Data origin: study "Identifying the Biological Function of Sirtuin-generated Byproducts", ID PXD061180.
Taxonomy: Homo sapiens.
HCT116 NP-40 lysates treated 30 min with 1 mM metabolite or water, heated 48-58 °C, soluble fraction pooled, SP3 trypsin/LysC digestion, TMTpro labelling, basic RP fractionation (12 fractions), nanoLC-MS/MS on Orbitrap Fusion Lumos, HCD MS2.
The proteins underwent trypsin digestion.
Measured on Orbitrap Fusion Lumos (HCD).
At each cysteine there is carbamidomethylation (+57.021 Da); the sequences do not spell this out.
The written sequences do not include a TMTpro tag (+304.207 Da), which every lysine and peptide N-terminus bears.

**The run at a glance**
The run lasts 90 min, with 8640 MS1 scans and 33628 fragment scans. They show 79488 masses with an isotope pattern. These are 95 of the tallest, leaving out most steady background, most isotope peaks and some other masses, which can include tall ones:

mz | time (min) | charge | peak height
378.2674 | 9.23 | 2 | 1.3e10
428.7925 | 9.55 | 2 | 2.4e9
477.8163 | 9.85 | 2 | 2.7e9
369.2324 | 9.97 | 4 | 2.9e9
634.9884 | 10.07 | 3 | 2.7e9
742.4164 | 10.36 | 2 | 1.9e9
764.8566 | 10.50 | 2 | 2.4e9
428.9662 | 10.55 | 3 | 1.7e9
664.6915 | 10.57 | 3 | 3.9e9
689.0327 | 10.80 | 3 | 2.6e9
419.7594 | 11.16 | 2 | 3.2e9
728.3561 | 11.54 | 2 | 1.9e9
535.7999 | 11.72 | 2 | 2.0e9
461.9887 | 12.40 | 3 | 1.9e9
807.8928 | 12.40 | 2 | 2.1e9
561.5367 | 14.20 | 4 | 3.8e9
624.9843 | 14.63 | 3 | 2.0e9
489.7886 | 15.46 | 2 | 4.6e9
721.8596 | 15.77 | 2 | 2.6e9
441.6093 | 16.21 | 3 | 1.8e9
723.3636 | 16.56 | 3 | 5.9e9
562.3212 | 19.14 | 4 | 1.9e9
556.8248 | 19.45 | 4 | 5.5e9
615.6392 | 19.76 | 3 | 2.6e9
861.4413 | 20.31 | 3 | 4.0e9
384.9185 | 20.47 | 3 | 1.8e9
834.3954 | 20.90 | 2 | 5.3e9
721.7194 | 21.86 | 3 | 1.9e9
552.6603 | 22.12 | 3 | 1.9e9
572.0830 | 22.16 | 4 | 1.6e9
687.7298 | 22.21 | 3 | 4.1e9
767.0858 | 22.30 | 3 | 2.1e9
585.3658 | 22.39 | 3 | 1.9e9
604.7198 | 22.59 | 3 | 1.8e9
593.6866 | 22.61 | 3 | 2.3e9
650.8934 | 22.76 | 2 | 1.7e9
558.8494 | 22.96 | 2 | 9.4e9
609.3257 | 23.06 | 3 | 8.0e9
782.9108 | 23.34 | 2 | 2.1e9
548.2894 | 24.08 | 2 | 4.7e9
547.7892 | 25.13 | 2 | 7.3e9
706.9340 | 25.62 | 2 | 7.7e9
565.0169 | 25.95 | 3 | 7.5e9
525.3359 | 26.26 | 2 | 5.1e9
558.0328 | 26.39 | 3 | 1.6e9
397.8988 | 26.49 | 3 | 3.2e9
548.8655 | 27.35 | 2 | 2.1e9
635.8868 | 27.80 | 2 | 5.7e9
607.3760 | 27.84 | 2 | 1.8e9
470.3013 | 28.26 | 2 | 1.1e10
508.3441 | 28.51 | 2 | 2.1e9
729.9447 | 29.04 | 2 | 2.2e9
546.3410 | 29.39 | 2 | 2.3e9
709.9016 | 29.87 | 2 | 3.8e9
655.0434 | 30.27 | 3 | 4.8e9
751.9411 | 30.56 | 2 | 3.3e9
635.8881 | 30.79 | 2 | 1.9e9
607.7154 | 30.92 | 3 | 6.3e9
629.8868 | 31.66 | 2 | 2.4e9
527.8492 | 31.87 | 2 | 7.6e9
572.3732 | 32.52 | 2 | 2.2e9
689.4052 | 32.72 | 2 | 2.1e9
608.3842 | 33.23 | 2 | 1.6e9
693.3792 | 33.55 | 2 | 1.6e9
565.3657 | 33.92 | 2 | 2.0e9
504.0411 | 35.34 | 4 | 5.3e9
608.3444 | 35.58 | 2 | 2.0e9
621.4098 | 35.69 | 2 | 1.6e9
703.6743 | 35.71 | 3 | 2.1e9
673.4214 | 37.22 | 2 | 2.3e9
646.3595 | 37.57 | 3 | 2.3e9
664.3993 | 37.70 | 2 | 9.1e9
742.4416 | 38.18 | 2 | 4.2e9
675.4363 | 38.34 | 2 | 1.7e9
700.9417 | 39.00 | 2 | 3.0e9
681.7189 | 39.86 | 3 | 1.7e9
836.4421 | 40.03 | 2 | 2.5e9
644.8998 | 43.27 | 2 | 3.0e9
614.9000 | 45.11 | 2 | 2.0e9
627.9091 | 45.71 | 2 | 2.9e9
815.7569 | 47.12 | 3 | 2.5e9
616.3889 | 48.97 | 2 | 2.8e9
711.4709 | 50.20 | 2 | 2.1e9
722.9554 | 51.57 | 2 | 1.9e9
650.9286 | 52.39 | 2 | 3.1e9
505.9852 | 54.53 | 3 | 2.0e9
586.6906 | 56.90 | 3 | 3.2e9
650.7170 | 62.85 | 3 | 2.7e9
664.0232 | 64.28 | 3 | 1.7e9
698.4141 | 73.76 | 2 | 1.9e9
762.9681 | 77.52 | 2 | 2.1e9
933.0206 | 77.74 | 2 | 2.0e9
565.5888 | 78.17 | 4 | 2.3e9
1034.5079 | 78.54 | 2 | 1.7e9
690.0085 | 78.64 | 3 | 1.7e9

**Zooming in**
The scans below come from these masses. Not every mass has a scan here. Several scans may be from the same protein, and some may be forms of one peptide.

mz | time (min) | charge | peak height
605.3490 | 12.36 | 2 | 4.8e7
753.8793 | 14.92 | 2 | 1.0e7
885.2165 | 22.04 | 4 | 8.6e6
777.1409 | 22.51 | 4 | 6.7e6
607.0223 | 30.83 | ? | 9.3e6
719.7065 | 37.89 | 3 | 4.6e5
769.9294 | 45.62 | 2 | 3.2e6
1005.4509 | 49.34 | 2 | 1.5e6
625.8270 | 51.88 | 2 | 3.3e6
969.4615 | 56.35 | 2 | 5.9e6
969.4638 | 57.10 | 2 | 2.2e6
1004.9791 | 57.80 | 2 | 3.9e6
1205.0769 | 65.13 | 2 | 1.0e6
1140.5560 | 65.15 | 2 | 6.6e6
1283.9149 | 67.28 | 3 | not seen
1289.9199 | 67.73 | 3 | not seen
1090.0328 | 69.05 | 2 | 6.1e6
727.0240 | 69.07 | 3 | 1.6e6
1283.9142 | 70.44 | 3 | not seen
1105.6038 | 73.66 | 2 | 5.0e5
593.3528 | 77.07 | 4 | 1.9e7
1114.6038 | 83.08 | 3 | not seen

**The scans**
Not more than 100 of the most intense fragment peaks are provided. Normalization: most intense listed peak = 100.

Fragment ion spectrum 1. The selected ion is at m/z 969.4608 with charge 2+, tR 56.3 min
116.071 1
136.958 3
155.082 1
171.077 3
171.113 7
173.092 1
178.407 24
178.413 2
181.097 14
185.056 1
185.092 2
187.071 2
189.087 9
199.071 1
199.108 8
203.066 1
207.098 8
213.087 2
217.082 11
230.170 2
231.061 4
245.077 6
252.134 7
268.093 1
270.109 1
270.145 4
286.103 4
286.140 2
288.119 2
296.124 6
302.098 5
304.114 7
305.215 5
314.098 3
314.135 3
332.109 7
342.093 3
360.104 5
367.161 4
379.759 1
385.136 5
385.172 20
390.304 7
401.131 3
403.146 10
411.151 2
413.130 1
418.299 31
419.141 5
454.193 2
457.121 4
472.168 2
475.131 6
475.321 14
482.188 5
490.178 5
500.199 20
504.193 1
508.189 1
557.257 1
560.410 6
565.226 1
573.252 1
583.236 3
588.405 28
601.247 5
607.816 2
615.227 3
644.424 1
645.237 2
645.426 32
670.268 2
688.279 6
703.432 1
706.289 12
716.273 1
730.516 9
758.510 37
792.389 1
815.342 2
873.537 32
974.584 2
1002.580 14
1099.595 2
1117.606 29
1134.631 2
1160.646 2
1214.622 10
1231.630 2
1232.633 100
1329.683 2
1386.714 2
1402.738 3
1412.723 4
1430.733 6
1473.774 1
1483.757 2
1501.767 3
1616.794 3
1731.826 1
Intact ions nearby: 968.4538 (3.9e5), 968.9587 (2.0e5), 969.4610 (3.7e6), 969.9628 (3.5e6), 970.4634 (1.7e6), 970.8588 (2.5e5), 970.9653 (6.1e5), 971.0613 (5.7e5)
Annotation:
mz,ion
207.098,y2 +TS
508.189,y5 +ADD
706.289,y7 +PT
418.299,b1 +L
475.321,b2 +G
588.405,b3 +L
645.426,b4 +G
758.510,b5 +I
873.537,b6 +D
1002.580,b7 +E
1117.606,b8 +D
1232.633,b9 +D
1329.683,b10 +P
1430.733,b11 +T
1501.767,b12 +A
1616.794,b13 +D
1731.826,b14 +D
189.087,y2-H2O
304.114,y3-H2O
419.141,y4-H2O
490.178,y5-H2O
688.279,y7-H2O
1099.595,b8-H2O
1214.622,b9-H2O
1412.723,b11-H2O
1483.757,b12-H2O
390.304,a1
560.410,a3
730.516,a5
974.584,a7
1402.738,a11
1473.774,a12
155.082,int(TA-H2O)
171.113,int(GL)
173.092,int(TA)
181.097,int(PT-H2O)
185.092,int(DP-CO)
187.071,int(AD)
199.071,int(DT-H2O)
199.108,int(PT)
203.066,int(DD-CO)
213.087,int(DP)
217.082,int(DT)
231.061,int(DD)
245.077,int(DE)
252.134,int(PTA-H2O)
270.109,int(TAD-H2O)
270.145,int(PTA)
286.140,int(GID)
288.119,int(TAD)
296.124,int(DPT-H2O)
302.098,int(ADD)
314.098,int(DDT-H2O)
314.135,int(DPT)
332.109,int(DDT)
342.093,int(DED-H2O)
360.104,int(DED)
385.172,int(DPTA)
403.146,int(TADD)
475.131,int(DEDD)
500.199,int(PTADD)
601.247,int(PTADDT)
305.215,cleaved tag
Peptide: LGLGIDEDDPTADDTS
Posterior probability: 0.99
From: Heat shock protein HSP 90-alpha (HSP90AA1, P07900)

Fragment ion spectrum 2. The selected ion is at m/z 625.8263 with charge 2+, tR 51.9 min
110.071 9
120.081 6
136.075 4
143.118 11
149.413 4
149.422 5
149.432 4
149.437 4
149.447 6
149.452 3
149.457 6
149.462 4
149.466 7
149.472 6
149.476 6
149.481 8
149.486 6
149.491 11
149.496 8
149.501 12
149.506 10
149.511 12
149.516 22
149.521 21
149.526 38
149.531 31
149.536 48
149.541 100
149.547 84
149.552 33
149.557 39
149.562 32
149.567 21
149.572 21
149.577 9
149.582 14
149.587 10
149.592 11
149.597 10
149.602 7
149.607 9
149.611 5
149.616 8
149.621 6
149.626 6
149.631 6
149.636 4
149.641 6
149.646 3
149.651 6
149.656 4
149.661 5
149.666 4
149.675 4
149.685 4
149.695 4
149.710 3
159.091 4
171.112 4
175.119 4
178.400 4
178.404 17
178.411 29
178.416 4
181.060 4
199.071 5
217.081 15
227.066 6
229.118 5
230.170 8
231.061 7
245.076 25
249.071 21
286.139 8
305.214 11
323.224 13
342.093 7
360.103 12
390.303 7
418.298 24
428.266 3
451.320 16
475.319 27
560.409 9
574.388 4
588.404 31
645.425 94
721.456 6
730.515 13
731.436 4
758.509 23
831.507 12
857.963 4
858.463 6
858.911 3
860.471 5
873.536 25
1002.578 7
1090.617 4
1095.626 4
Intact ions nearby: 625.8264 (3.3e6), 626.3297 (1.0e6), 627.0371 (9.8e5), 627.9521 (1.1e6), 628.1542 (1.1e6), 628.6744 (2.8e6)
Relative to scan 1, the neutral mass is about 687.27 Da lighter. Shared peaks include that scan's b1, b2, b3, b4, b5, b6 and b7.
Annotation:
mz,ion
249.071,y2 +DD
418.298,b1 +L
475.319,b2 +G
588.404,b3 +L
645.425,b4 +G
758.509,b5 +I
873.536,b6 +D
1002.578,b7 +E
231.061,y2-H2O
360.103,y3-H2O
390.303,a1
560.409,a3
730.515,a5
286.139,int(GID)
305.214,cleaved tag
Peptide: LGLGIDEDD
Posterior probability: 0.99
From: Heat shock protein HSP 90-alpha (HSP90AA1, P07900)

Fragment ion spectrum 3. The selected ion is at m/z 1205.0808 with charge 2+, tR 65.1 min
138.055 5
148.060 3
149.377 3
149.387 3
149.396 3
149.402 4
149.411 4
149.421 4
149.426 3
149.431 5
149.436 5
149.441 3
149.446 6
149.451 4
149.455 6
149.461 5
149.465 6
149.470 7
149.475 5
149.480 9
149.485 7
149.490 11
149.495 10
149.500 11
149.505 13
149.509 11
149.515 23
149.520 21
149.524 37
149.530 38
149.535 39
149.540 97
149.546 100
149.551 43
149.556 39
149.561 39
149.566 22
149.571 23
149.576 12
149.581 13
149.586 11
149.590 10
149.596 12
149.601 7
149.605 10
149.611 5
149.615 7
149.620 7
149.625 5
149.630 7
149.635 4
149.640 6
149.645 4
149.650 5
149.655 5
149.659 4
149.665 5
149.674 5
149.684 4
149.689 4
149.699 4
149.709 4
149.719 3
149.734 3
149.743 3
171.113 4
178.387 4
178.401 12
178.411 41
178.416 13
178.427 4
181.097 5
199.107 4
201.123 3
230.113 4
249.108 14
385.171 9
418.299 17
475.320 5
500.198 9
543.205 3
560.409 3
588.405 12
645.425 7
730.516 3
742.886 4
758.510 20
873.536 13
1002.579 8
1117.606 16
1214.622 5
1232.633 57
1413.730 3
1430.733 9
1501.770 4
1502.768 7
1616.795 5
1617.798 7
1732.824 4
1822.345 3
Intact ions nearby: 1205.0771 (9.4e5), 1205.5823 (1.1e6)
Compared with scan 1, this peptide measures about 471.24 Da heavier. Shared peaks include that scan's b5, b6, b7, b8, b9, b11, b12 and b13.
Annotation:
mz,ion
148.060,y1 +E
249.108,y2 +T
418.299,b1 +L
475.320,b2 +G
588.405,b3 +L
645.425,b4 +G
758.510,b5 +I
873.536,b6 +D
1002.579,b7 +E
1117.606,b8 +D
1232.633,b9 +D
1430.733,b11 +PT
1501.770,b12 +A
1616.795,b13 +D
1214.622,b9-H2O
560.409,a3
730.516,a5
1502.768,b12 iso1
1617.798,b13 iso1
Peptide: LGLGIDEDDPTADDTSAAVTE
Posterior probability: 0.99
From: Heat shock protein HSP 90-alpha (HSP90AA1, P07900)

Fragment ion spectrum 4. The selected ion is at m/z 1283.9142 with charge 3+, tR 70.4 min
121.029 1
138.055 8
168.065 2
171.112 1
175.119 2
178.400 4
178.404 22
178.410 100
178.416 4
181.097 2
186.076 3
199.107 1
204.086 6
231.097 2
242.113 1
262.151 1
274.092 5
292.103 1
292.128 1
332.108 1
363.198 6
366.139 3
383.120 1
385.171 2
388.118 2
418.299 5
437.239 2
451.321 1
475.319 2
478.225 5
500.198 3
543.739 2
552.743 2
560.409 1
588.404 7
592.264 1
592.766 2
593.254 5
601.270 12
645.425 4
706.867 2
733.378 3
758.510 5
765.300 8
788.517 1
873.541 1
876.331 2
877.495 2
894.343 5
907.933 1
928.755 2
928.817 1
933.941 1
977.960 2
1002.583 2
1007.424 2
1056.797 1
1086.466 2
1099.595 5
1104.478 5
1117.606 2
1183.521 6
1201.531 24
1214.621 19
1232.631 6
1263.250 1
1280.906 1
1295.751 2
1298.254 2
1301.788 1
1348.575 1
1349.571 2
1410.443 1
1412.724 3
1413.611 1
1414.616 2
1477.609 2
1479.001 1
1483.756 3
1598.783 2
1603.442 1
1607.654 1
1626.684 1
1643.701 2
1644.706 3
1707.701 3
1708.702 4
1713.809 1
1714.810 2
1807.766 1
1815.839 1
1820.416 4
Annotation: no ion series assigned
Peptide: unknown

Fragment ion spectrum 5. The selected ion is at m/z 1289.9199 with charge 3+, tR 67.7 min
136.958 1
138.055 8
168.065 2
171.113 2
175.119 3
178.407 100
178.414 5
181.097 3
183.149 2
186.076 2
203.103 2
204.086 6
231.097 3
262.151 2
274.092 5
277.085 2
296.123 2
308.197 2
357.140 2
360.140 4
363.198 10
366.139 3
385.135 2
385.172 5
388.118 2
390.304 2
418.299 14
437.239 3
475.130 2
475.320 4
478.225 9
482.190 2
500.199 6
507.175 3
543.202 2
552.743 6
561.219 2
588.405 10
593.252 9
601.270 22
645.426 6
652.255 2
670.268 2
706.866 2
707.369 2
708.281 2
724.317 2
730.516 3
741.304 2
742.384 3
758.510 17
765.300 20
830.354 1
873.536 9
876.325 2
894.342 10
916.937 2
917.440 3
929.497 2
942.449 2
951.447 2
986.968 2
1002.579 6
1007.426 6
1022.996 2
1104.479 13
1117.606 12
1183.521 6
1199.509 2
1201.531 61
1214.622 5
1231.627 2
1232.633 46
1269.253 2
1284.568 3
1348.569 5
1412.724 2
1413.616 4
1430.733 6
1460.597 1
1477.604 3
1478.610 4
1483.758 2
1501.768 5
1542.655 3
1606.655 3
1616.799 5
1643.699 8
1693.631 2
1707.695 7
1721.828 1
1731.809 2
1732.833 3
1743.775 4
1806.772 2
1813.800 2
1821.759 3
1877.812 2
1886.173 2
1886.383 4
Relative to scan 3, the neutral mass is about 1458.59 Da heavier. The peaks in common include scan 3's b5, b6, b7, b8, b9, b11, b12 and b13. Moved by the same mass: scan 3's y1 to 1606.655 (y14 here), y2 to 1707.695 (y15 here).
Annotation:
mz,ion
175.119,y1 +R
262.151,y2 +S
363.198,y3 +T
478.225,y4 +D
593.252,y5 +D
708.281,y6 +D
765.300,y7 +G
894.342,y8 +E
1007.426,y9 +L
1104.479,y10 +P
552.743,y10^2
1201.531,y11 +P
601.270,y11^2
1348.569,y12 +M[Oxidation]
1477.604,y13 +E
1606.655,y14 +E
1707.695,y15 +T
1806.772,y16 +V
1877.812,y17 +A
418.299,b1 +L
475.320,b2 +G
588.405,b3 +L
645.426,b4 +G
758.510,b5 +I
873.536,b6 +D
1002.579,b7 +E
1117.606,b8 +D
1232.633,b9 +D
1430.733,b11 +PT
1501.768,b12 +A
1616.799,b13 +D
1731.809,b14 +D
876.325,y8-H2O
1183.521,y11-H2O
1284.568,y12-CH4SO
1413.616,y13-CH4SO
1542.655,y14-CH4SO
1643.699,y15-CH4SO
1813.800,y17-CH4SO
1214.622,b9-H2O
1412.724,b11-H2O
1483.758,b12-H2O
390.304,a1
730.516,a5
171.113,int(GL)
203.103,int(TE-CO)
231.097,int(TE)
277.085,int(EM[Oxidation])
308.197,int(PPL)
360.140,int(TEE)
385.172,int(DPTA)
437.239,int(PPLE)
475.130,int(DEDD)
500.199,int(PTADD)
507.175,int(TEEM[Oxidation])
1478.610,y13 iso1
Peptide: LGLGIDEDDPTADDTSAAVTEEM[Oxidation]PPLEGDDDTSR
Posterior probability: 0.99
From: Heat shock protein HSP 90-alpha (HSP90AA1, P07900)

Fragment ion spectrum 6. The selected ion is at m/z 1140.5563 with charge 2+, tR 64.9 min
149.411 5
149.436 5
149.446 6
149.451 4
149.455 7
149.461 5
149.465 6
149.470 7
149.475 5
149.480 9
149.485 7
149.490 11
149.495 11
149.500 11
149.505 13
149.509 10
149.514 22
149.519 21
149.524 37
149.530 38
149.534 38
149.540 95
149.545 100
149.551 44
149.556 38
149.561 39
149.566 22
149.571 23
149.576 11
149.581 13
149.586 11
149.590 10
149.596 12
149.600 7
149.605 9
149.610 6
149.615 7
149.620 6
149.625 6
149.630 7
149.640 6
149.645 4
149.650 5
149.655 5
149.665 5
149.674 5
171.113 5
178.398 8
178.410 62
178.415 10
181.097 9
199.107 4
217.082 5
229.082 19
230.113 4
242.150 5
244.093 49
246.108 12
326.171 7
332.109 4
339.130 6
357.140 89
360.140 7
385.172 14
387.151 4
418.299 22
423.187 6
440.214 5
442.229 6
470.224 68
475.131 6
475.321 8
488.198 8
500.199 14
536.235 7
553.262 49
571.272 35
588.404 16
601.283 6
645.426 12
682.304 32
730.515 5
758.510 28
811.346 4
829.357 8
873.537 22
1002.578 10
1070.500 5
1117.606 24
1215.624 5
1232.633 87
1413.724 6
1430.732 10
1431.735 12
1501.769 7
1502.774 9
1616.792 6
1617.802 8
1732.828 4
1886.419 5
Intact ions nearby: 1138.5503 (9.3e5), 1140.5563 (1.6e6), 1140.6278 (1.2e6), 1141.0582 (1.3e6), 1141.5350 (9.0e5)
Compared with scan 3, this peptide measures about 129.05 Da lighter. The two peak together, so the shorter may have broken off the longer in the ion source. Shared peaks include that scan's b5, b6, b7, b8, b9, b11, b12 and b13.
Annotation:
mz,ion
418.299,b1 +L
475.321,b2 +G
588.404,b3 +L
645.426,b4 +G
758.510,b5 +I
873.537,b6 +D
1002.578,b7 +E
1117.606,b8 +D
1232.633,b9 +D
1430.732,b11 +PT
1501.769,b12 +A
1616.792,b13 +D
730.515,a5
1431.735,b11 iso1
1502.774,b12 iso1
1617.802,b13 iso1
Peptide: LGLGIDEDDPTADDTSAAVT
Posterior probability: 0.99
From: Heat shock protein HSP 90-alpha (HSP90AA1, P07900)

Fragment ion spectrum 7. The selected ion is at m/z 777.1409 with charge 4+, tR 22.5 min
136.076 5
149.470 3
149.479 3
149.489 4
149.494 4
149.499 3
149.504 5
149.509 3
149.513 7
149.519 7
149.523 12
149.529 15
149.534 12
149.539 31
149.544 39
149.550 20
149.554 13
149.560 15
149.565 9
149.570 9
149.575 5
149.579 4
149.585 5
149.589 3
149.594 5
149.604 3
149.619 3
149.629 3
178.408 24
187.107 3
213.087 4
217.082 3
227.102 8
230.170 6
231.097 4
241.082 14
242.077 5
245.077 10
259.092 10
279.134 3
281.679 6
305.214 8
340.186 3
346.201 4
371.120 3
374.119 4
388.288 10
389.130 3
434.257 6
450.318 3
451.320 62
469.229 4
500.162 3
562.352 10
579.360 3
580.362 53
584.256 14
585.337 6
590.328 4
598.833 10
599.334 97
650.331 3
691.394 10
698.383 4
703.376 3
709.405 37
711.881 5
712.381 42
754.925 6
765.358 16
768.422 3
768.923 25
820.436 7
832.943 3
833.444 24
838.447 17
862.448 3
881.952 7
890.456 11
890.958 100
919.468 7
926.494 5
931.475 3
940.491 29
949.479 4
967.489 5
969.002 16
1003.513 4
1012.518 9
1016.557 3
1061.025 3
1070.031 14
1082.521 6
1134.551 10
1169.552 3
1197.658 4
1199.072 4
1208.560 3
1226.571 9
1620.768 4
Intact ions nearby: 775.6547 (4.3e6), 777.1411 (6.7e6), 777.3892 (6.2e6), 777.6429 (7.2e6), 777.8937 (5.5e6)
Annotation:
mz,ion
451.320,y1 +K
580.362,y2 +E
709.405,y3 +E
838.447,y4 +E
967.489,y5 +E
1082.521,y6 +D
1169.552,y7 +S
1226.571,y8 +G
434.257,b1 +E
650.331,b3 +SE
765.358,b4 +D
1197.658,b5 +K
599.334,b5^2
712.381,b7^2 +PE
768.923,b8^2 +I
833.444,b9^2 +E
890.958,b10^2 +D
940.491,b11^2 +V
969.002,b12^2 +G
1012.518,b13^2 +S
1070.031,b14^2 +D
1134.551,b15^2 +E
1199.072,b16^2 +E
562.352,y2-H2O
281.679,y2-H2O^2
691.394,y3-H2O
346.201,y3-H2O^2
820.436,y4-H2O
949.479,y5-H2O
1208.560,y8-H2O
590.328,b5-H2O^2
703.376,b7-H2O^2
881.952,b10-H2O^2
1003.513,b13-H2O^2
1061.025,b14-H2O^2
217.082,int(SE)
227.102,int(PE)
231.097,int(EE-CO)
241.082,int(EE-H2O)
245.077,int(ED)
259.092,int(EE)
340.186,int(PEI)
374.119,int(DEE)
389.130,int(GSDE)
469.229,int(PEIE)
584.256,int(PEIED)
305.214,cleaved tag
Peptide: ESEDKPEIEDVGSDEEEEK
Posterior probability: 0.99
From: Heat shock protein HSP 90-alpha (HSP90AA1, P07900)

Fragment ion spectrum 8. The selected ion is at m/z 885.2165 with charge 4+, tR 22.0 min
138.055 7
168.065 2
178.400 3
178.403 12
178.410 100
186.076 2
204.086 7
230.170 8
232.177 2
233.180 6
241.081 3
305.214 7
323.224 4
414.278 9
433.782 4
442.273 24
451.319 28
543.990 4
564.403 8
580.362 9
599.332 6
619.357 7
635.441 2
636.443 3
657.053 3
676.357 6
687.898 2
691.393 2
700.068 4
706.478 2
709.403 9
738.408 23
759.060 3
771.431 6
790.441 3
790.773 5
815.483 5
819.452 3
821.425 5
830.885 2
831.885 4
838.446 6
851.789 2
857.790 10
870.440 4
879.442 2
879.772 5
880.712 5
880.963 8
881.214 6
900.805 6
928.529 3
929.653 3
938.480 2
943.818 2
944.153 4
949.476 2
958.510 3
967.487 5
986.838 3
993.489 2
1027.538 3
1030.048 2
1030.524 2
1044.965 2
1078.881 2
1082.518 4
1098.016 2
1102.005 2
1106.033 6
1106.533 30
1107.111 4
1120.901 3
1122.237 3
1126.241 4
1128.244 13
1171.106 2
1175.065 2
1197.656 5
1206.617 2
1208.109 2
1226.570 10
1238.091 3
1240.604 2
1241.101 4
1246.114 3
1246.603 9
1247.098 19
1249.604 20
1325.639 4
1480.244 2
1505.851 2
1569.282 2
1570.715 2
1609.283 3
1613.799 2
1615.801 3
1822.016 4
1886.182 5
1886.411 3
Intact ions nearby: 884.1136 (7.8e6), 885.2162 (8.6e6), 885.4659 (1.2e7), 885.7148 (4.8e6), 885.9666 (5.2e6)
Against scan 7, the neutral mass is about 432.30 Da heavier. Recurring here: that scan's y1, y2, y3, y4, y5, y6 and y8. Shifted by that mass, divided by the ion's charge: that scan's b4 to 1197.656 (b5 here), b5^2 to 815.483 (b6^2 here), b7^2 to 928.529 (b8^2 here), b10^2 to 1107.111 (b11^2 here).
Annotation:
mz,ion
451.319,y1 +K
580.362,y2 +E
709.403,y3 +E
838.446,y4 +E
967.487,y5 +E
1082.518,y6 +D
1226.570,y8 +GS
1325.639,y9 +V
1171.106,y15^2
433.782,b2^2 +KE
1197.656,b5 +SED
599.332,b5^2
815.483,b6^2 +K
543.990,b6^3
928.529,b8^2 +PE
619.357,b8^3
657.053,b9^3 +I
700.068,b10^3 +E
1107.111,b11^2 +D
738.408,b11^3
771.431,b12^3 +V
790.441,b13^3 +G
819.452,b14^3 +S
857.790,b15^3 +D
900.805,b16^3 +E
943.818,b17^3 +E
986.838,b18^3 +E
691.393,y3-H2O
821.425,y4-NH3
949.476,y5-H2O
880.712,p-H2O^4
880.963,p-NH3^4
305.214,cleaved tag
790.773,b13^3 iso1
881.214,p-NH3^4 iso1
944.153,b17^3 iso1
Peptide: KESEDKPEIEDVGSDEEEEK
Posterior probability: 0.99
From: Heat shock protein HSP 90-alpha (HSP90AA1, P07900)

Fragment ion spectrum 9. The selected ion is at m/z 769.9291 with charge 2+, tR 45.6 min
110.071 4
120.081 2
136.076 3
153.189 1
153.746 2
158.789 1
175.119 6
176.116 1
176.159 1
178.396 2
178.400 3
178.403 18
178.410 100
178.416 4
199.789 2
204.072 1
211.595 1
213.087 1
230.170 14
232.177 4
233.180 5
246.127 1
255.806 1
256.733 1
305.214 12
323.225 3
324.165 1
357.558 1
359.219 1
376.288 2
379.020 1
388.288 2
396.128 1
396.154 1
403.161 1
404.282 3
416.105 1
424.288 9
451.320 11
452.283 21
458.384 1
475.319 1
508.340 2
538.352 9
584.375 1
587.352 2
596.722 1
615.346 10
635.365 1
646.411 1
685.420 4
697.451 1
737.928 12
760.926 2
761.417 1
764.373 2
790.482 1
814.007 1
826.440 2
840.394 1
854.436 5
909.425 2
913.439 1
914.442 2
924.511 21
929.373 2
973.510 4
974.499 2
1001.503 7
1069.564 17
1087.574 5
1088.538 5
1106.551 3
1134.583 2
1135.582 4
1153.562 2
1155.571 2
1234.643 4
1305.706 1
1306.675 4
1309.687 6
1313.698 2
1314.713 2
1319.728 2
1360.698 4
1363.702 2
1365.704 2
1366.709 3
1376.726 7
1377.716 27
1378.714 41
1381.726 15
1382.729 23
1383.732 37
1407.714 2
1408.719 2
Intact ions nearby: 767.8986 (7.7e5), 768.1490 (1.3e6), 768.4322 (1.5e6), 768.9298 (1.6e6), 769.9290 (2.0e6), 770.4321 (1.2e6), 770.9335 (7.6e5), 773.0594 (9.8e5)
Annotation:
mz,ion
451.320,y1 +K
538.352,y2 +S
685.420,y3 +F
924.511,y5 +E[Dehydrated]Q
1087.574,y6 +Y
452.283,b1 +F
615.346,b2 +Y
854.436,b4 +E[Dehydrated]Q
1001.503,b5 +F
1088.538,b6 +S
1069.564,y6-H2O
424.288,a1
587.352,a2
826.440,a4
973.510,a5
760.926,p-H2O^2
761.417,p-NH3^2
403.161,int(YE[Dehydrated]Q)
120.081,immonium F
136.076,immonium Y
305.214,cleaved tag
Peptide: FYE[Dehydrated]QFSK
Posterior probability: 0.90
From: Heat shock protein HSP 90-alpha (HSP90AA1, P07900)

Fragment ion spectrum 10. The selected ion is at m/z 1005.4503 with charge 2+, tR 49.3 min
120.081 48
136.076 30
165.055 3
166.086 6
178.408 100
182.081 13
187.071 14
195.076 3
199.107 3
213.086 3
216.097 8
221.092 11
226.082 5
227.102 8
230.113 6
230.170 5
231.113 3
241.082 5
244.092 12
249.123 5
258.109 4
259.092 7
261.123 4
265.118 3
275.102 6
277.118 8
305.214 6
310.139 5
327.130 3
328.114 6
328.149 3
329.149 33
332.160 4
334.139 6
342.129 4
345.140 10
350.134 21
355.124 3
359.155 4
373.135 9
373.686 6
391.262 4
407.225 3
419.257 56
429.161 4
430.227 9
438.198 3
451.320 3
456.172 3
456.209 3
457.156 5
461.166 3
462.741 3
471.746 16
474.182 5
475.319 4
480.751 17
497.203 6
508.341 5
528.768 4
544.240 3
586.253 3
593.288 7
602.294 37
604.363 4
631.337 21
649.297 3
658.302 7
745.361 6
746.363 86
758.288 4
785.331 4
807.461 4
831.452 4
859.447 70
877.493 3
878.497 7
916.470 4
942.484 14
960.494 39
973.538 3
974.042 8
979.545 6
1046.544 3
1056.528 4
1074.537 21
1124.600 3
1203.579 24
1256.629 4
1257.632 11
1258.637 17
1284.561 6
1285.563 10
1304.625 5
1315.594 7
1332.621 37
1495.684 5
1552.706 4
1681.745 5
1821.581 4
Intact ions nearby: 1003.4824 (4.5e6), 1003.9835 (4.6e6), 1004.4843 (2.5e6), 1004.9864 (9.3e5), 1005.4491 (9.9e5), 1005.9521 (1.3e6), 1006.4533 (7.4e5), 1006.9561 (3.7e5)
Annotation:
mz,ion
182.081,y1 +Y
329.149,y2 +F
419.257,b1 +N
631.337,b3 +PD
746.363,b4 +D
859.447,b5 +I
960.494,b6 +T
1074.537,b7 +N
1203.579,b8 +E
1332.621,b9 +E
1495.684,b10 +Y
1552.706,b11 +G
1681.745,b12 +E
497.203,y4-H2O
942.484,b6-H2O
1056.528,b7-H2O
1315.594,b9-NH3
391.262,a1
831.452,a5
1046.544,a7
1304.625,a9
187.071,int(GE)
213.086,int(PD)
216.097,int(TN)
221.092,int(YG)
226.082,int(NE-H2O)
241.082,int(EE-H2O)
244.092,int(NE)
249.123,int(EF-CO)
259.092,int(EE)
277.118,int(EF)
327.130,int(TNE-H2O)
328.114,int(PDD)
334.139,int(GEF)
345.140,int(TNE)
350.134,int(EYG)
355.124,int(NEE-H2O)
373.135,int(NEE)
474.182,int(TNEE)
120.081,immonium F
136.076,immonium Y
305.214,cleaved tag
Peptide: NPDDITNEEYGEFY
Posterior probability: 0.99
From: Heat shock protein HSP 90-alpha (HSP90AA1, P07900)

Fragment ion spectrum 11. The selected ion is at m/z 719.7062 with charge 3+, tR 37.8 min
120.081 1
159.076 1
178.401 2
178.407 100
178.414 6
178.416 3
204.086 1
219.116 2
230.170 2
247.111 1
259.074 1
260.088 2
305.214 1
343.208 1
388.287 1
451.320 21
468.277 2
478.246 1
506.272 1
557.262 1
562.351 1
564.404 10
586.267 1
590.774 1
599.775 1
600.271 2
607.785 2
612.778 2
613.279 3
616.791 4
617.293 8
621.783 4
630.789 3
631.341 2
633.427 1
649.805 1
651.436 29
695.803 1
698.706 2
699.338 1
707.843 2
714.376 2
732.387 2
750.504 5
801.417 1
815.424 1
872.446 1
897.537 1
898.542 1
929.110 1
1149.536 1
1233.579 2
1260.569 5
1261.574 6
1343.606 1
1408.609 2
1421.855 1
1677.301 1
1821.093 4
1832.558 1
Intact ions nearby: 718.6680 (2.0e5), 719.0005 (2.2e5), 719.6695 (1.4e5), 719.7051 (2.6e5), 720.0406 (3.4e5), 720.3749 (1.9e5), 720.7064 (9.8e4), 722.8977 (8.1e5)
Annotation:
mz,ion
451.320,y1 +K
564.404,y2 +L
651.436,y3 +S
750.504,y4 +V
897.537,y5 +M[Oxidation]
468.277,b1 +Y
631.341,b2 +Y
732.387,b3 +T
1149.536,b8
1260.569,b9 +E[Dehydrated]
633.427,y3-H2O
714.376,b3-H2O
801.417,b4-H2O
872.446,b5-H2O
1343.606,b10-CH4SO
260.088,int(SGD)
305.214,cleaved tag
1261.574,b9 iso1
Peptide: YYTSASGDE[Dehydrated]M[Oxidation]VSLK
Posterior probability: 0.65
Competing matches: YYTS[Dehydrated]ASGDEM[Oxidation]VSLK [0.10]; YYTSASGD[Dehydrated]EM[Oxidation]VSLK [0.05]
From: Heat shock protein HSP 90-alpha (HSP90AA1, P07900)

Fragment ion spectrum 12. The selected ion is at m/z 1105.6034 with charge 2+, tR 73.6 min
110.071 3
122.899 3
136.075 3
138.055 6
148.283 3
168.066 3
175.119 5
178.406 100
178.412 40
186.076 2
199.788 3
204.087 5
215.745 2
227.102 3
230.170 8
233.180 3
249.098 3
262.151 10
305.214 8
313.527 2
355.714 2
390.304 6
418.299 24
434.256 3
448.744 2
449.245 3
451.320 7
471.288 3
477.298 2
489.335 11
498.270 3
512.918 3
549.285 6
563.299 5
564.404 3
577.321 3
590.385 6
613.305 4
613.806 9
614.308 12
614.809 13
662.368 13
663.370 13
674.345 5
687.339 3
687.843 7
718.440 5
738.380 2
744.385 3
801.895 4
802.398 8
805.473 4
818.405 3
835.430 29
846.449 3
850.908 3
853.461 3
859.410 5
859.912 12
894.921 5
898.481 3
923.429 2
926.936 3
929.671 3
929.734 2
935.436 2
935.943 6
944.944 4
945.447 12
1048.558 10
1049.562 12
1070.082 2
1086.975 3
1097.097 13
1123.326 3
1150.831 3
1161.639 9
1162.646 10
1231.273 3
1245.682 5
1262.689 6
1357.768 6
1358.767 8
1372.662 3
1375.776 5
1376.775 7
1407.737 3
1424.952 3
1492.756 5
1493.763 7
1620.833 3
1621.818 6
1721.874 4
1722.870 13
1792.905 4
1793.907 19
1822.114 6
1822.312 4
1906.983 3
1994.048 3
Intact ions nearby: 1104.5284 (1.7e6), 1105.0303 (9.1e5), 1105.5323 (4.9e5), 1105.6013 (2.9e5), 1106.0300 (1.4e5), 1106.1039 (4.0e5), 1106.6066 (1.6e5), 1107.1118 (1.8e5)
Annotation:
mz,ion
175.119,y1 +R
262.151,y2 +S
738.380,y6
835.430,y7 +P
1049.562,y9 +TI
1162.646,y10 +I
1492.756,y13 +SNE
1620.833,y14 +Q
1721.874,y15 +T
1792.905,y16 +A
418.299,b1 +L
489.335,b2 +A
590.385,b3 +T
718.440,b4 +Q
805.473,b5 +S
1048.558,b7 +NE
1161.639,b8 +I
1262.689,b9 +T
1375.776,b10 +I
818.405,y7-NH3
802.398,y14-NH3^2
1357.768,b10-H2O
390.304,a1
1097.097,p-NH3^2
305.214,cleaved tag
1358.767,b10-H2O iso1
1376.775,b10 iso1
1493.763,y13 iso1
Peptide: LATQSNEITIPVTFESR
Posterior probability: 0.99
From: Heat shock protein beta-1 (HSPB1, P04792)

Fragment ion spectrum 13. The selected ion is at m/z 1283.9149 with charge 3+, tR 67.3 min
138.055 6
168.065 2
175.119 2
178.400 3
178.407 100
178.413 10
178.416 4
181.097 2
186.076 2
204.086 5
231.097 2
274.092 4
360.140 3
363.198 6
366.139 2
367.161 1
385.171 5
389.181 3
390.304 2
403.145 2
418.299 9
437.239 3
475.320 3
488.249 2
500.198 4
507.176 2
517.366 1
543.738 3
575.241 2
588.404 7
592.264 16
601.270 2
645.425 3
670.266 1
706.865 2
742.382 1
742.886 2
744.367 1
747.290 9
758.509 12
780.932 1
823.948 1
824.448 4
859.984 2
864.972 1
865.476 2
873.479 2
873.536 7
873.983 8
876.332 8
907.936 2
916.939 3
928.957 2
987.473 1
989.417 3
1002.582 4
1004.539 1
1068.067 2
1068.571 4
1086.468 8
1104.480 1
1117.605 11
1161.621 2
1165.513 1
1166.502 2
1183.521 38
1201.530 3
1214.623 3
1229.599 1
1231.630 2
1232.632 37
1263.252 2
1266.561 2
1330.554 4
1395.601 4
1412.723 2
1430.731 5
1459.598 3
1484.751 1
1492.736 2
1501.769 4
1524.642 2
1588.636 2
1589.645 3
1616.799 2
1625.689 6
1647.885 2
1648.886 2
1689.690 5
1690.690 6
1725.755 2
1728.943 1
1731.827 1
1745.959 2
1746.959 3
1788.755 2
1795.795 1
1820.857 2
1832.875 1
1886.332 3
Annotation: no ion series assigned
Peptide: no reliable match

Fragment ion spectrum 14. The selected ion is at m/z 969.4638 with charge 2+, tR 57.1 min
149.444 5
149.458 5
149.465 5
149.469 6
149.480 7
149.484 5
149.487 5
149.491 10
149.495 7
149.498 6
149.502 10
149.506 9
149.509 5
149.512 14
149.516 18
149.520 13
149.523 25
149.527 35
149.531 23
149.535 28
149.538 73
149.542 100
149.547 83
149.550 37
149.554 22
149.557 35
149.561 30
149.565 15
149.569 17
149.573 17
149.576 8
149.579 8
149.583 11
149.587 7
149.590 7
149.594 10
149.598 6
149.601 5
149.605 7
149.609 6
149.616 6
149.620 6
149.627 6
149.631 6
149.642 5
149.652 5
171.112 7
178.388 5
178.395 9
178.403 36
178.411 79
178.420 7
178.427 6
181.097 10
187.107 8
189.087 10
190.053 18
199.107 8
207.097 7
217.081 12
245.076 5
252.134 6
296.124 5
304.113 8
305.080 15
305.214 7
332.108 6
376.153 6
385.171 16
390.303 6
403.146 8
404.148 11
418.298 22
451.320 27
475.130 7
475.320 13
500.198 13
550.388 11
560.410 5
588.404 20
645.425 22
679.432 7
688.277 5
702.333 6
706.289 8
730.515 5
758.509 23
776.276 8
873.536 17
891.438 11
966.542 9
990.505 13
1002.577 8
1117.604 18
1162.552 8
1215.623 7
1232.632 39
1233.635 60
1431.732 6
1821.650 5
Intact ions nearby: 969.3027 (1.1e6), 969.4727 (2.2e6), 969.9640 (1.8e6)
The same precursor as scan 1. Recurring here: scan 1's b4, b5, b6, b7, b8, b9, y2 and y7.
Annotation:
mz,ion
207.097,y2 +TS
706.289,y7
418.298,b1 +L
475.320,b2 +G
588.404,b3 +L
645.425,b4 +G
758.509,b5 +I
873.536,b6 +D
1002.577,b7 +E
1117.604,b8 +D
1232.632,b9 +D
189.087,y2-H2O
304.113,y3-H2O
688.277,y7-H2O
390.303,a1
560.410,a3
730.515,a5
305.214,cleaved tag
Peptide: LGLGIDEDDPTADDTS
Posterior probability: 0.99
From: Heat shock protein HSP 90-alpha (HSP90AA1, P07900)

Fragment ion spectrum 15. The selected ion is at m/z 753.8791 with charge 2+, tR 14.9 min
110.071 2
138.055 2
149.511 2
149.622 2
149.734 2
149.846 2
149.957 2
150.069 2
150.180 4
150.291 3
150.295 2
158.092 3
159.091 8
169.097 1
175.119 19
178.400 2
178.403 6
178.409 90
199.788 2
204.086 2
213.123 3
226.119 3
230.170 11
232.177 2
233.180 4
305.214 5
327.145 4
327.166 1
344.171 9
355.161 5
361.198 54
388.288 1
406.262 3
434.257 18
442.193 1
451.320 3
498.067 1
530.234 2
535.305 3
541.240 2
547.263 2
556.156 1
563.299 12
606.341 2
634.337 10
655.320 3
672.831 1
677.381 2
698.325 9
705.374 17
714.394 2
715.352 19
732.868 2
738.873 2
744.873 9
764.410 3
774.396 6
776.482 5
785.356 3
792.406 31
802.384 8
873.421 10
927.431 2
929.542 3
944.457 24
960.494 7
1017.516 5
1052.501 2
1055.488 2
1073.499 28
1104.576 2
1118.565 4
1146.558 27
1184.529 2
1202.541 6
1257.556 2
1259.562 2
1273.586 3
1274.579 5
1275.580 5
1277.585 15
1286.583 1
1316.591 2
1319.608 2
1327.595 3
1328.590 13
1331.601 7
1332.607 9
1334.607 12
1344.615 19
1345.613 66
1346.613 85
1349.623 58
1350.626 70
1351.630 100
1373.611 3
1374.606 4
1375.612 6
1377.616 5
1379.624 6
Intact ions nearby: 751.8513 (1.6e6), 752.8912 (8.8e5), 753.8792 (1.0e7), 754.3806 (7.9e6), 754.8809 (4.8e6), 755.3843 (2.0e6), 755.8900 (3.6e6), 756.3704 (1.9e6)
Annotation:
mz,ion
175.119,y1 +R
361.198,y2 +W
547.263,y4 +GE
715.352,y6 +PA
802.384,y7 +S
873.421,y8 +A
944.457,y9 +A
1073.499,y10 +E
434.257,b1 +E
563.299,b2 +E
634.337,b3 +A
705.374,b4 +A
792.406,b5 +S
960.494,b7 +PA
1017.516,b8 +G
1146.558,b9 +E
158.092,y1-NH3
344.171,y2-NH3
530.234,y4-NH3
698.325,y6-NH3
785.356,y7-NH3
927.431,y9-NH3
1055.488,y10-H2O
774.396,b5-H2O
406.262,a1
535.305,a2
606.341,a3
677.381,a4
764.410,a5
1118.565,a9
744.873,p-H2O^2
226.119,int(PAG)
327.166,int(AASP)
355.161,int(PAGE)
541.240,int(PAGEW)
159.091,immonium W
305.214,cleaved tag
Peptide: EEAASPAGEWR
Posterior probability: 0.99
From: Metal transporter CNNM3 (CNNM3, Q8NE01)

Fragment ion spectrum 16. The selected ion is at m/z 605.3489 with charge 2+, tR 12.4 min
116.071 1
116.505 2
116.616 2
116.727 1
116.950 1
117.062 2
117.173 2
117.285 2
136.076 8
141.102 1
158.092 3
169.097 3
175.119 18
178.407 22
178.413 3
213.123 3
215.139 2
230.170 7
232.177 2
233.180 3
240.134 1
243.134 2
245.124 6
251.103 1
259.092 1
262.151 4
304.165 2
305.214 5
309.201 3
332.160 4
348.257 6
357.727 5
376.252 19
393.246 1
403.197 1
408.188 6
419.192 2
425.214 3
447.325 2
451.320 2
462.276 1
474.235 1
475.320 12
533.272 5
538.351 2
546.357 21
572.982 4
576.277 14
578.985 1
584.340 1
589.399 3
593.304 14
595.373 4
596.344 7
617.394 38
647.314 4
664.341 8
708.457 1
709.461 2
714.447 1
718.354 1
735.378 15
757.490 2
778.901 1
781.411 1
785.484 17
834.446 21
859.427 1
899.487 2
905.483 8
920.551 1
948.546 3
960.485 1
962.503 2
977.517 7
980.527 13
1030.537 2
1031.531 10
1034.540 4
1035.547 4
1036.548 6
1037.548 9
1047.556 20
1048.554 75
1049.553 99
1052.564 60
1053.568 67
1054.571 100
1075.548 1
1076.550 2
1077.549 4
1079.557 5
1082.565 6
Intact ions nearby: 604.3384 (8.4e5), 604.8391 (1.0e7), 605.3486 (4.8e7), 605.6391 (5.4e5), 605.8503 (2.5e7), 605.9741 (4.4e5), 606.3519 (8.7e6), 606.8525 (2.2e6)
Annotation:
mz,ion
175.119,y1 +R
262.151,y2 +S
425.214,y3 +Y
593.304,y5 +PA
664.341,y6 +A
735.378,y7 +A
834.446,y8 +V
376.252,b1 +A
475.320,b2 +V
546.357,b3 +A
617.394,b4 +A
714.447,b5 +P
785.484,b6 +A
948.546,b7 +Y
158.092,y1-NH3
245.124,y2-NH3
408.188,y3-NH3
576.277,y5-NH3
647.314,y6-NH3
718.354,y7-NH3
348.257,a1
447.325,a2
589.399,a4
757.490,a6
920.551,a7
596.344,p-H2O^2
240.134,int(AAP)
332.160,int(PAY)
403.197,int(APAY)
419.192,int(PAYS)
136.076,immonium Y
305.214,cleaved tag
Peptide: AVAAPAYSR
Posterior probability: 0.99
From: Heat shock protein beta-1 (HSPB1, P04792)

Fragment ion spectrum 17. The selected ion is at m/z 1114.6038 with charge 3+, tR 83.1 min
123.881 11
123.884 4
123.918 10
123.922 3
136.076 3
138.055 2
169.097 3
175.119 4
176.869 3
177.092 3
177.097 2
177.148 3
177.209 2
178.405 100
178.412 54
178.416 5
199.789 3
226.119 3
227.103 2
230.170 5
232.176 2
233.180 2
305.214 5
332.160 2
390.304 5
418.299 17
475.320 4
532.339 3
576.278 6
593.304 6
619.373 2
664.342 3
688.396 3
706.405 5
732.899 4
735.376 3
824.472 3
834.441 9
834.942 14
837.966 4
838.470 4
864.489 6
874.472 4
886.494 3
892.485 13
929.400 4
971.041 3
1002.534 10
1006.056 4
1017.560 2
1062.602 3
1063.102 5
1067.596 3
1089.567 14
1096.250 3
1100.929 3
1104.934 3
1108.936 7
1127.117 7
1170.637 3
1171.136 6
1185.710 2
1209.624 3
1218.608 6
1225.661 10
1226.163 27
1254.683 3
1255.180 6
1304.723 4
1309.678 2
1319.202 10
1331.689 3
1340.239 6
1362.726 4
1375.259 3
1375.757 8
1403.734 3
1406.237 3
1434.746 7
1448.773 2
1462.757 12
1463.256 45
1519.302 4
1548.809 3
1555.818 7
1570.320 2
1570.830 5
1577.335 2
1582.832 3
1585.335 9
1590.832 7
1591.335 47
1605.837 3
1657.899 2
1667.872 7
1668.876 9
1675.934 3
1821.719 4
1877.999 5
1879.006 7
Compared with scan 16, the neutral mass is about 2132.11 Da heavier. Shared peaks include that scan's y1, y5, y6, y7 and y8.
Annotation:
mz,ion
175.119,y1 +R
593.304,y5
664.342,y6 +A
735.376,y7 +A
834.441,y8 +V
1002.534,y10 +PA
1089.567,y11 +S
1218.608,y12 +E
1331.689,y13 +I
1570.830,y16 +PAA
1667.872,y17 +P
1877.999,y19 +PL
1017.560,y20^2 +R
1225.661,y24^2
1462.757,y29^2
418.299,b1 +L
475.320,b2 +G
532.339,b3 +G
619.373,b4 +S
706.405,b5 +S
892.485,b6 +W
1209.624,b9 +PGY
732.899,b11^2 +VR
837.966,b13^2 +PL
886.494,b14^2 +P
1006.056,b17^2 +PAA
1062.602,b18^2 +I
1127.117,b19^2 +E
1170.637,b20^2 +S
1254.683,b22^2 +PA
1375.259,b25^2 +VAA
576.278,y5-NH3
688.396,b5-H2O
874.472,b6-H2O
1657.899,b13-NH3
390.304,a1
864.489,a6
1108.936,p-NH3^3
332.160,int(PAY)
136.076,immonium Y
305.214,cleaved tag
838.470,b13^2 iso1
1063.102,b18^2 iso1
1171.136,b20^2 iso1
1226.163,y24^2 iso1
1255.180,b22^2 iso1
1375.757,b25^2 iso1
1668.876,y17 iso1
1879.006,y19 iso1
Peptide: LGGSSWPGYVRPLPPAAIESPAVAAPAYSR
Posterior probability: 0.99
From: Heat shock protein beta-1 (HSPB1, P04792)

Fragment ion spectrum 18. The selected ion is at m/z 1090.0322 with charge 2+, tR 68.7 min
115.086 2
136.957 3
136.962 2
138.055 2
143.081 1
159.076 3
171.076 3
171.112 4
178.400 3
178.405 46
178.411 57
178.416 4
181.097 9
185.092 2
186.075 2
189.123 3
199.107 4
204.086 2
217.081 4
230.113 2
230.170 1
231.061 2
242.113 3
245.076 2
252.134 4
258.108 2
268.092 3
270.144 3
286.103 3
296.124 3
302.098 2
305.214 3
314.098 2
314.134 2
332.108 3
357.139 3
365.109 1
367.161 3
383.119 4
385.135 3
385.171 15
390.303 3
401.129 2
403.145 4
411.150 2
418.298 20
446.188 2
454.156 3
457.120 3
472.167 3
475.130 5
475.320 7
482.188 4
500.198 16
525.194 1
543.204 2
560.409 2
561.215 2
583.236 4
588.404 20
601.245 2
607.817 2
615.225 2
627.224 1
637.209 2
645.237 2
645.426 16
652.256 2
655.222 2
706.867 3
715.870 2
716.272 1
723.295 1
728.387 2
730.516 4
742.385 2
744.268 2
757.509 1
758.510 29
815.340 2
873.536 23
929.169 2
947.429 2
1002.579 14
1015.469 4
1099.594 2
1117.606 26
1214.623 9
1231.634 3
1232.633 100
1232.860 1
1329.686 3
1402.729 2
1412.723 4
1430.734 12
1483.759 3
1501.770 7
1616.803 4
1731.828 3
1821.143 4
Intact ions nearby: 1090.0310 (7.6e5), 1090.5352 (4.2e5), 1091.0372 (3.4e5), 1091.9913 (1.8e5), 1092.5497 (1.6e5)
Relative to scan 6, this peptide measures about 101.05 Da lighter. The peaks in common include that scan's b5, b6, b7, b8, b9, b11, b12 and b13.
Annotation:
mz,ion
189.123,y2 +AV
947.429,y10
418.298,b1 +L
475.320,b2 +G
588.404,b3 +L
645.426,b4 +G
758.510,b5 +I
873.536,b6 +D
1002.579,b7 +E
1117.606,b8 +D
1232.633,b9 +D
1329.686,b10 +P
1430.734,b11 +T
1501.770,b12 +A
1616.803,b13 +D
1731.828,b14 +D
171.112,y2-H2O
1099.594,b8-H2O
1214.623,b9-H2O
1412.723,b11-H2O
1483.759,b12-H2O
390.303,a1
560.409,a3
730.516,a5
1402.729,a11
115.086,int(AA-CO)
143.081,int(AA)
159.076,int(SA)
181.097,int(PT-H2O)
199.107,int(PT)
217.081,int(DT)
230.113,int(SAA)
231.061,int(DD)
245.076,int(DE)
252.134,int(PTA-H2O)
270.144,int(PTA)
296.124,int(DPT-H2O)
302.098,int(ADD)
314.098,int(DDT-H2O)
314.134,int(DPT)
332.108,int(DDT)
385.171,int(DPTA)
403.145,int(TADD)
475.130,int(DEDD)
500.198,int(PTADD)
601.245,int(PTADDT)
305.214,cleaved tag
Peptide: LGLGIDEDDPTADDTSAAV
Posterior probability: 0.99
From: Heat shock protein HSP 90-alpha (HSP90AA1, P07900)

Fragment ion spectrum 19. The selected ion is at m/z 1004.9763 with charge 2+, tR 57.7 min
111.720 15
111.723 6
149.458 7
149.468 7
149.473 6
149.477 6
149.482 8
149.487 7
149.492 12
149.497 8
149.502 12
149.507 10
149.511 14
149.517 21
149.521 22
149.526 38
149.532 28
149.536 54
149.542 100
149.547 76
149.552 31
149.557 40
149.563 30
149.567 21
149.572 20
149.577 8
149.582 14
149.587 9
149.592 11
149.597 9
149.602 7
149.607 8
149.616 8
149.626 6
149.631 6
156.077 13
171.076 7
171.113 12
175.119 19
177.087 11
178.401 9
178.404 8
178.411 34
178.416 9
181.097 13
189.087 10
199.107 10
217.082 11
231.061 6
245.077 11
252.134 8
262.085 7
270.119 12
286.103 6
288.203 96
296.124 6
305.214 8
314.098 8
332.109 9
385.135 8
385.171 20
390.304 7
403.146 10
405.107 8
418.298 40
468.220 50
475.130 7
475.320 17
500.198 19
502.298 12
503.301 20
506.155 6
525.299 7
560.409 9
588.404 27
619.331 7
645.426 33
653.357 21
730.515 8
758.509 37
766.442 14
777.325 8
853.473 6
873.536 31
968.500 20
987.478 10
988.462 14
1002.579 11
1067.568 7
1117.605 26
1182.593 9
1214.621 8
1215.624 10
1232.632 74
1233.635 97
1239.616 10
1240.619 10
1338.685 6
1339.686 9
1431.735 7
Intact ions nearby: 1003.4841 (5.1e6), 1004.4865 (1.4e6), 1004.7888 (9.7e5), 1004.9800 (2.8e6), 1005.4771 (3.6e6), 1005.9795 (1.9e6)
Against scan 14, this peptide measures about 71.03 Da heavier. Recurring here: that scan's b2, b3, b4, b5, b6, b7, b8 and b9. Moved by the same mass: scan 14's y7 to 777.325 (y8 here).
Annotation:
mz,ion
177.087,y2 +SA
777.325,y8
418.298,b1 +L
475.320,b2 +G
588.404,b3 +L
645.426,b4 +G
758.509,b5 +I
873.536,b6 +D
1002.579,b7 +E
1117.605,b8 +D
1232.632,b9 +D
1214.621,b9-H2O
390.304,a1
560.409,a3
730.515,a5
305.214,cleaved tag
1215.624,b9-H2O iso1
1233.635,b9 iso1
Peptide: LGLGIDEDDPTADDTSA
Posterior probability: 0.99
From: Heat shock protein HSP 90-alpha (HSP90AA1, P07900)

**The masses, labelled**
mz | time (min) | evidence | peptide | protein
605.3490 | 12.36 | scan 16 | AVAAPAYSR | HSPB1
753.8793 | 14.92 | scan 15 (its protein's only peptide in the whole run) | EEAASPAGEWR | CNNM3 (rests on one peptide)
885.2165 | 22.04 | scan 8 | KESEDKPEIEDVGSDEEEEK | HSP90AA1
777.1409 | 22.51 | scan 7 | ESEDKPEIEDVGSDEEEEK | HSP90AA1
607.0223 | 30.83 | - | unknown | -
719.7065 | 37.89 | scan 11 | YYTSASGDE[Dehydrated]M[Oxidation]VSLK (site uncertain) | HSP90AA1
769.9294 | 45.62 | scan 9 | FYE[Dehydrated]QFSK | HSP90AA1
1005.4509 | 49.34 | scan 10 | NPDDITNEEYGEFY | HSP90AA1
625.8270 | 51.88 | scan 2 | LGLGIDEDD | HSP90AA1
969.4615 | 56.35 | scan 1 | LGLGIDEDDPTADDTS | HSP90AA1
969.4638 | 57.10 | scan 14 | LGLGIDEDDPTADDTS | HSP90AA1
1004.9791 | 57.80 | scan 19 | LGLGIDEDDPTADDTSA | HSP90AA1
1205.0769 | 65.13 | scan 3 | LGLGIDEDDPTADDTSAAVTE | HSP90AA1
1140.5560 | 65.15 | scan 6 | LGLGIDEDDPTADDTSAAVT | HSP90AA1
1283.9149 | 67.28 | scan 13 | unknown | -
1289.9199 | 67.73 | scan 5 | LGLGIDEDDPTADDTSAAVTEEM[Oxidation]PPLEGDDDTSR | HSP90AA1
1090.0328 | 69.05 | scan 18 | LGLGIDEDDPTADDTSAAV | HSP90AA1
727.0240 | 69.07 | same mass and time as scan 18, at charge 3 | LGLGIDEDDPTADDTSAAV | HSP90AA1
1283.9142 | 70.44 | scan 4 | unknown | -
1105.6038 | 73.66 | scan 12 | LATQSNEITIPVTFESR | HSPB1
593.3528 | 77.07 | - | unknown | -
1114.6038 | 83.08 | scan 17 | LGGSSWPGYVRPLPPAAIESPAVAAPAYSR | HSPB1

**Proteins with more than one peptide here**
- Scans 1, 2, 3, 5, 6, 7, 8, 9, 10, 11, 14, 18 and 19: 12 peptides of Heat shock protein HSP 90-alpha (HSP90AA1, P07900). These scans cover residues 250-269, 300-313, 437-443, 465-478 and 694-727 of its 732 residues.
- Scans 12, 16 and 17: 3 peptides of Heat shock protein beta-1 (HSPB1, P04792). These scans cover residues 46-75 and 172-188 of its 205 residues.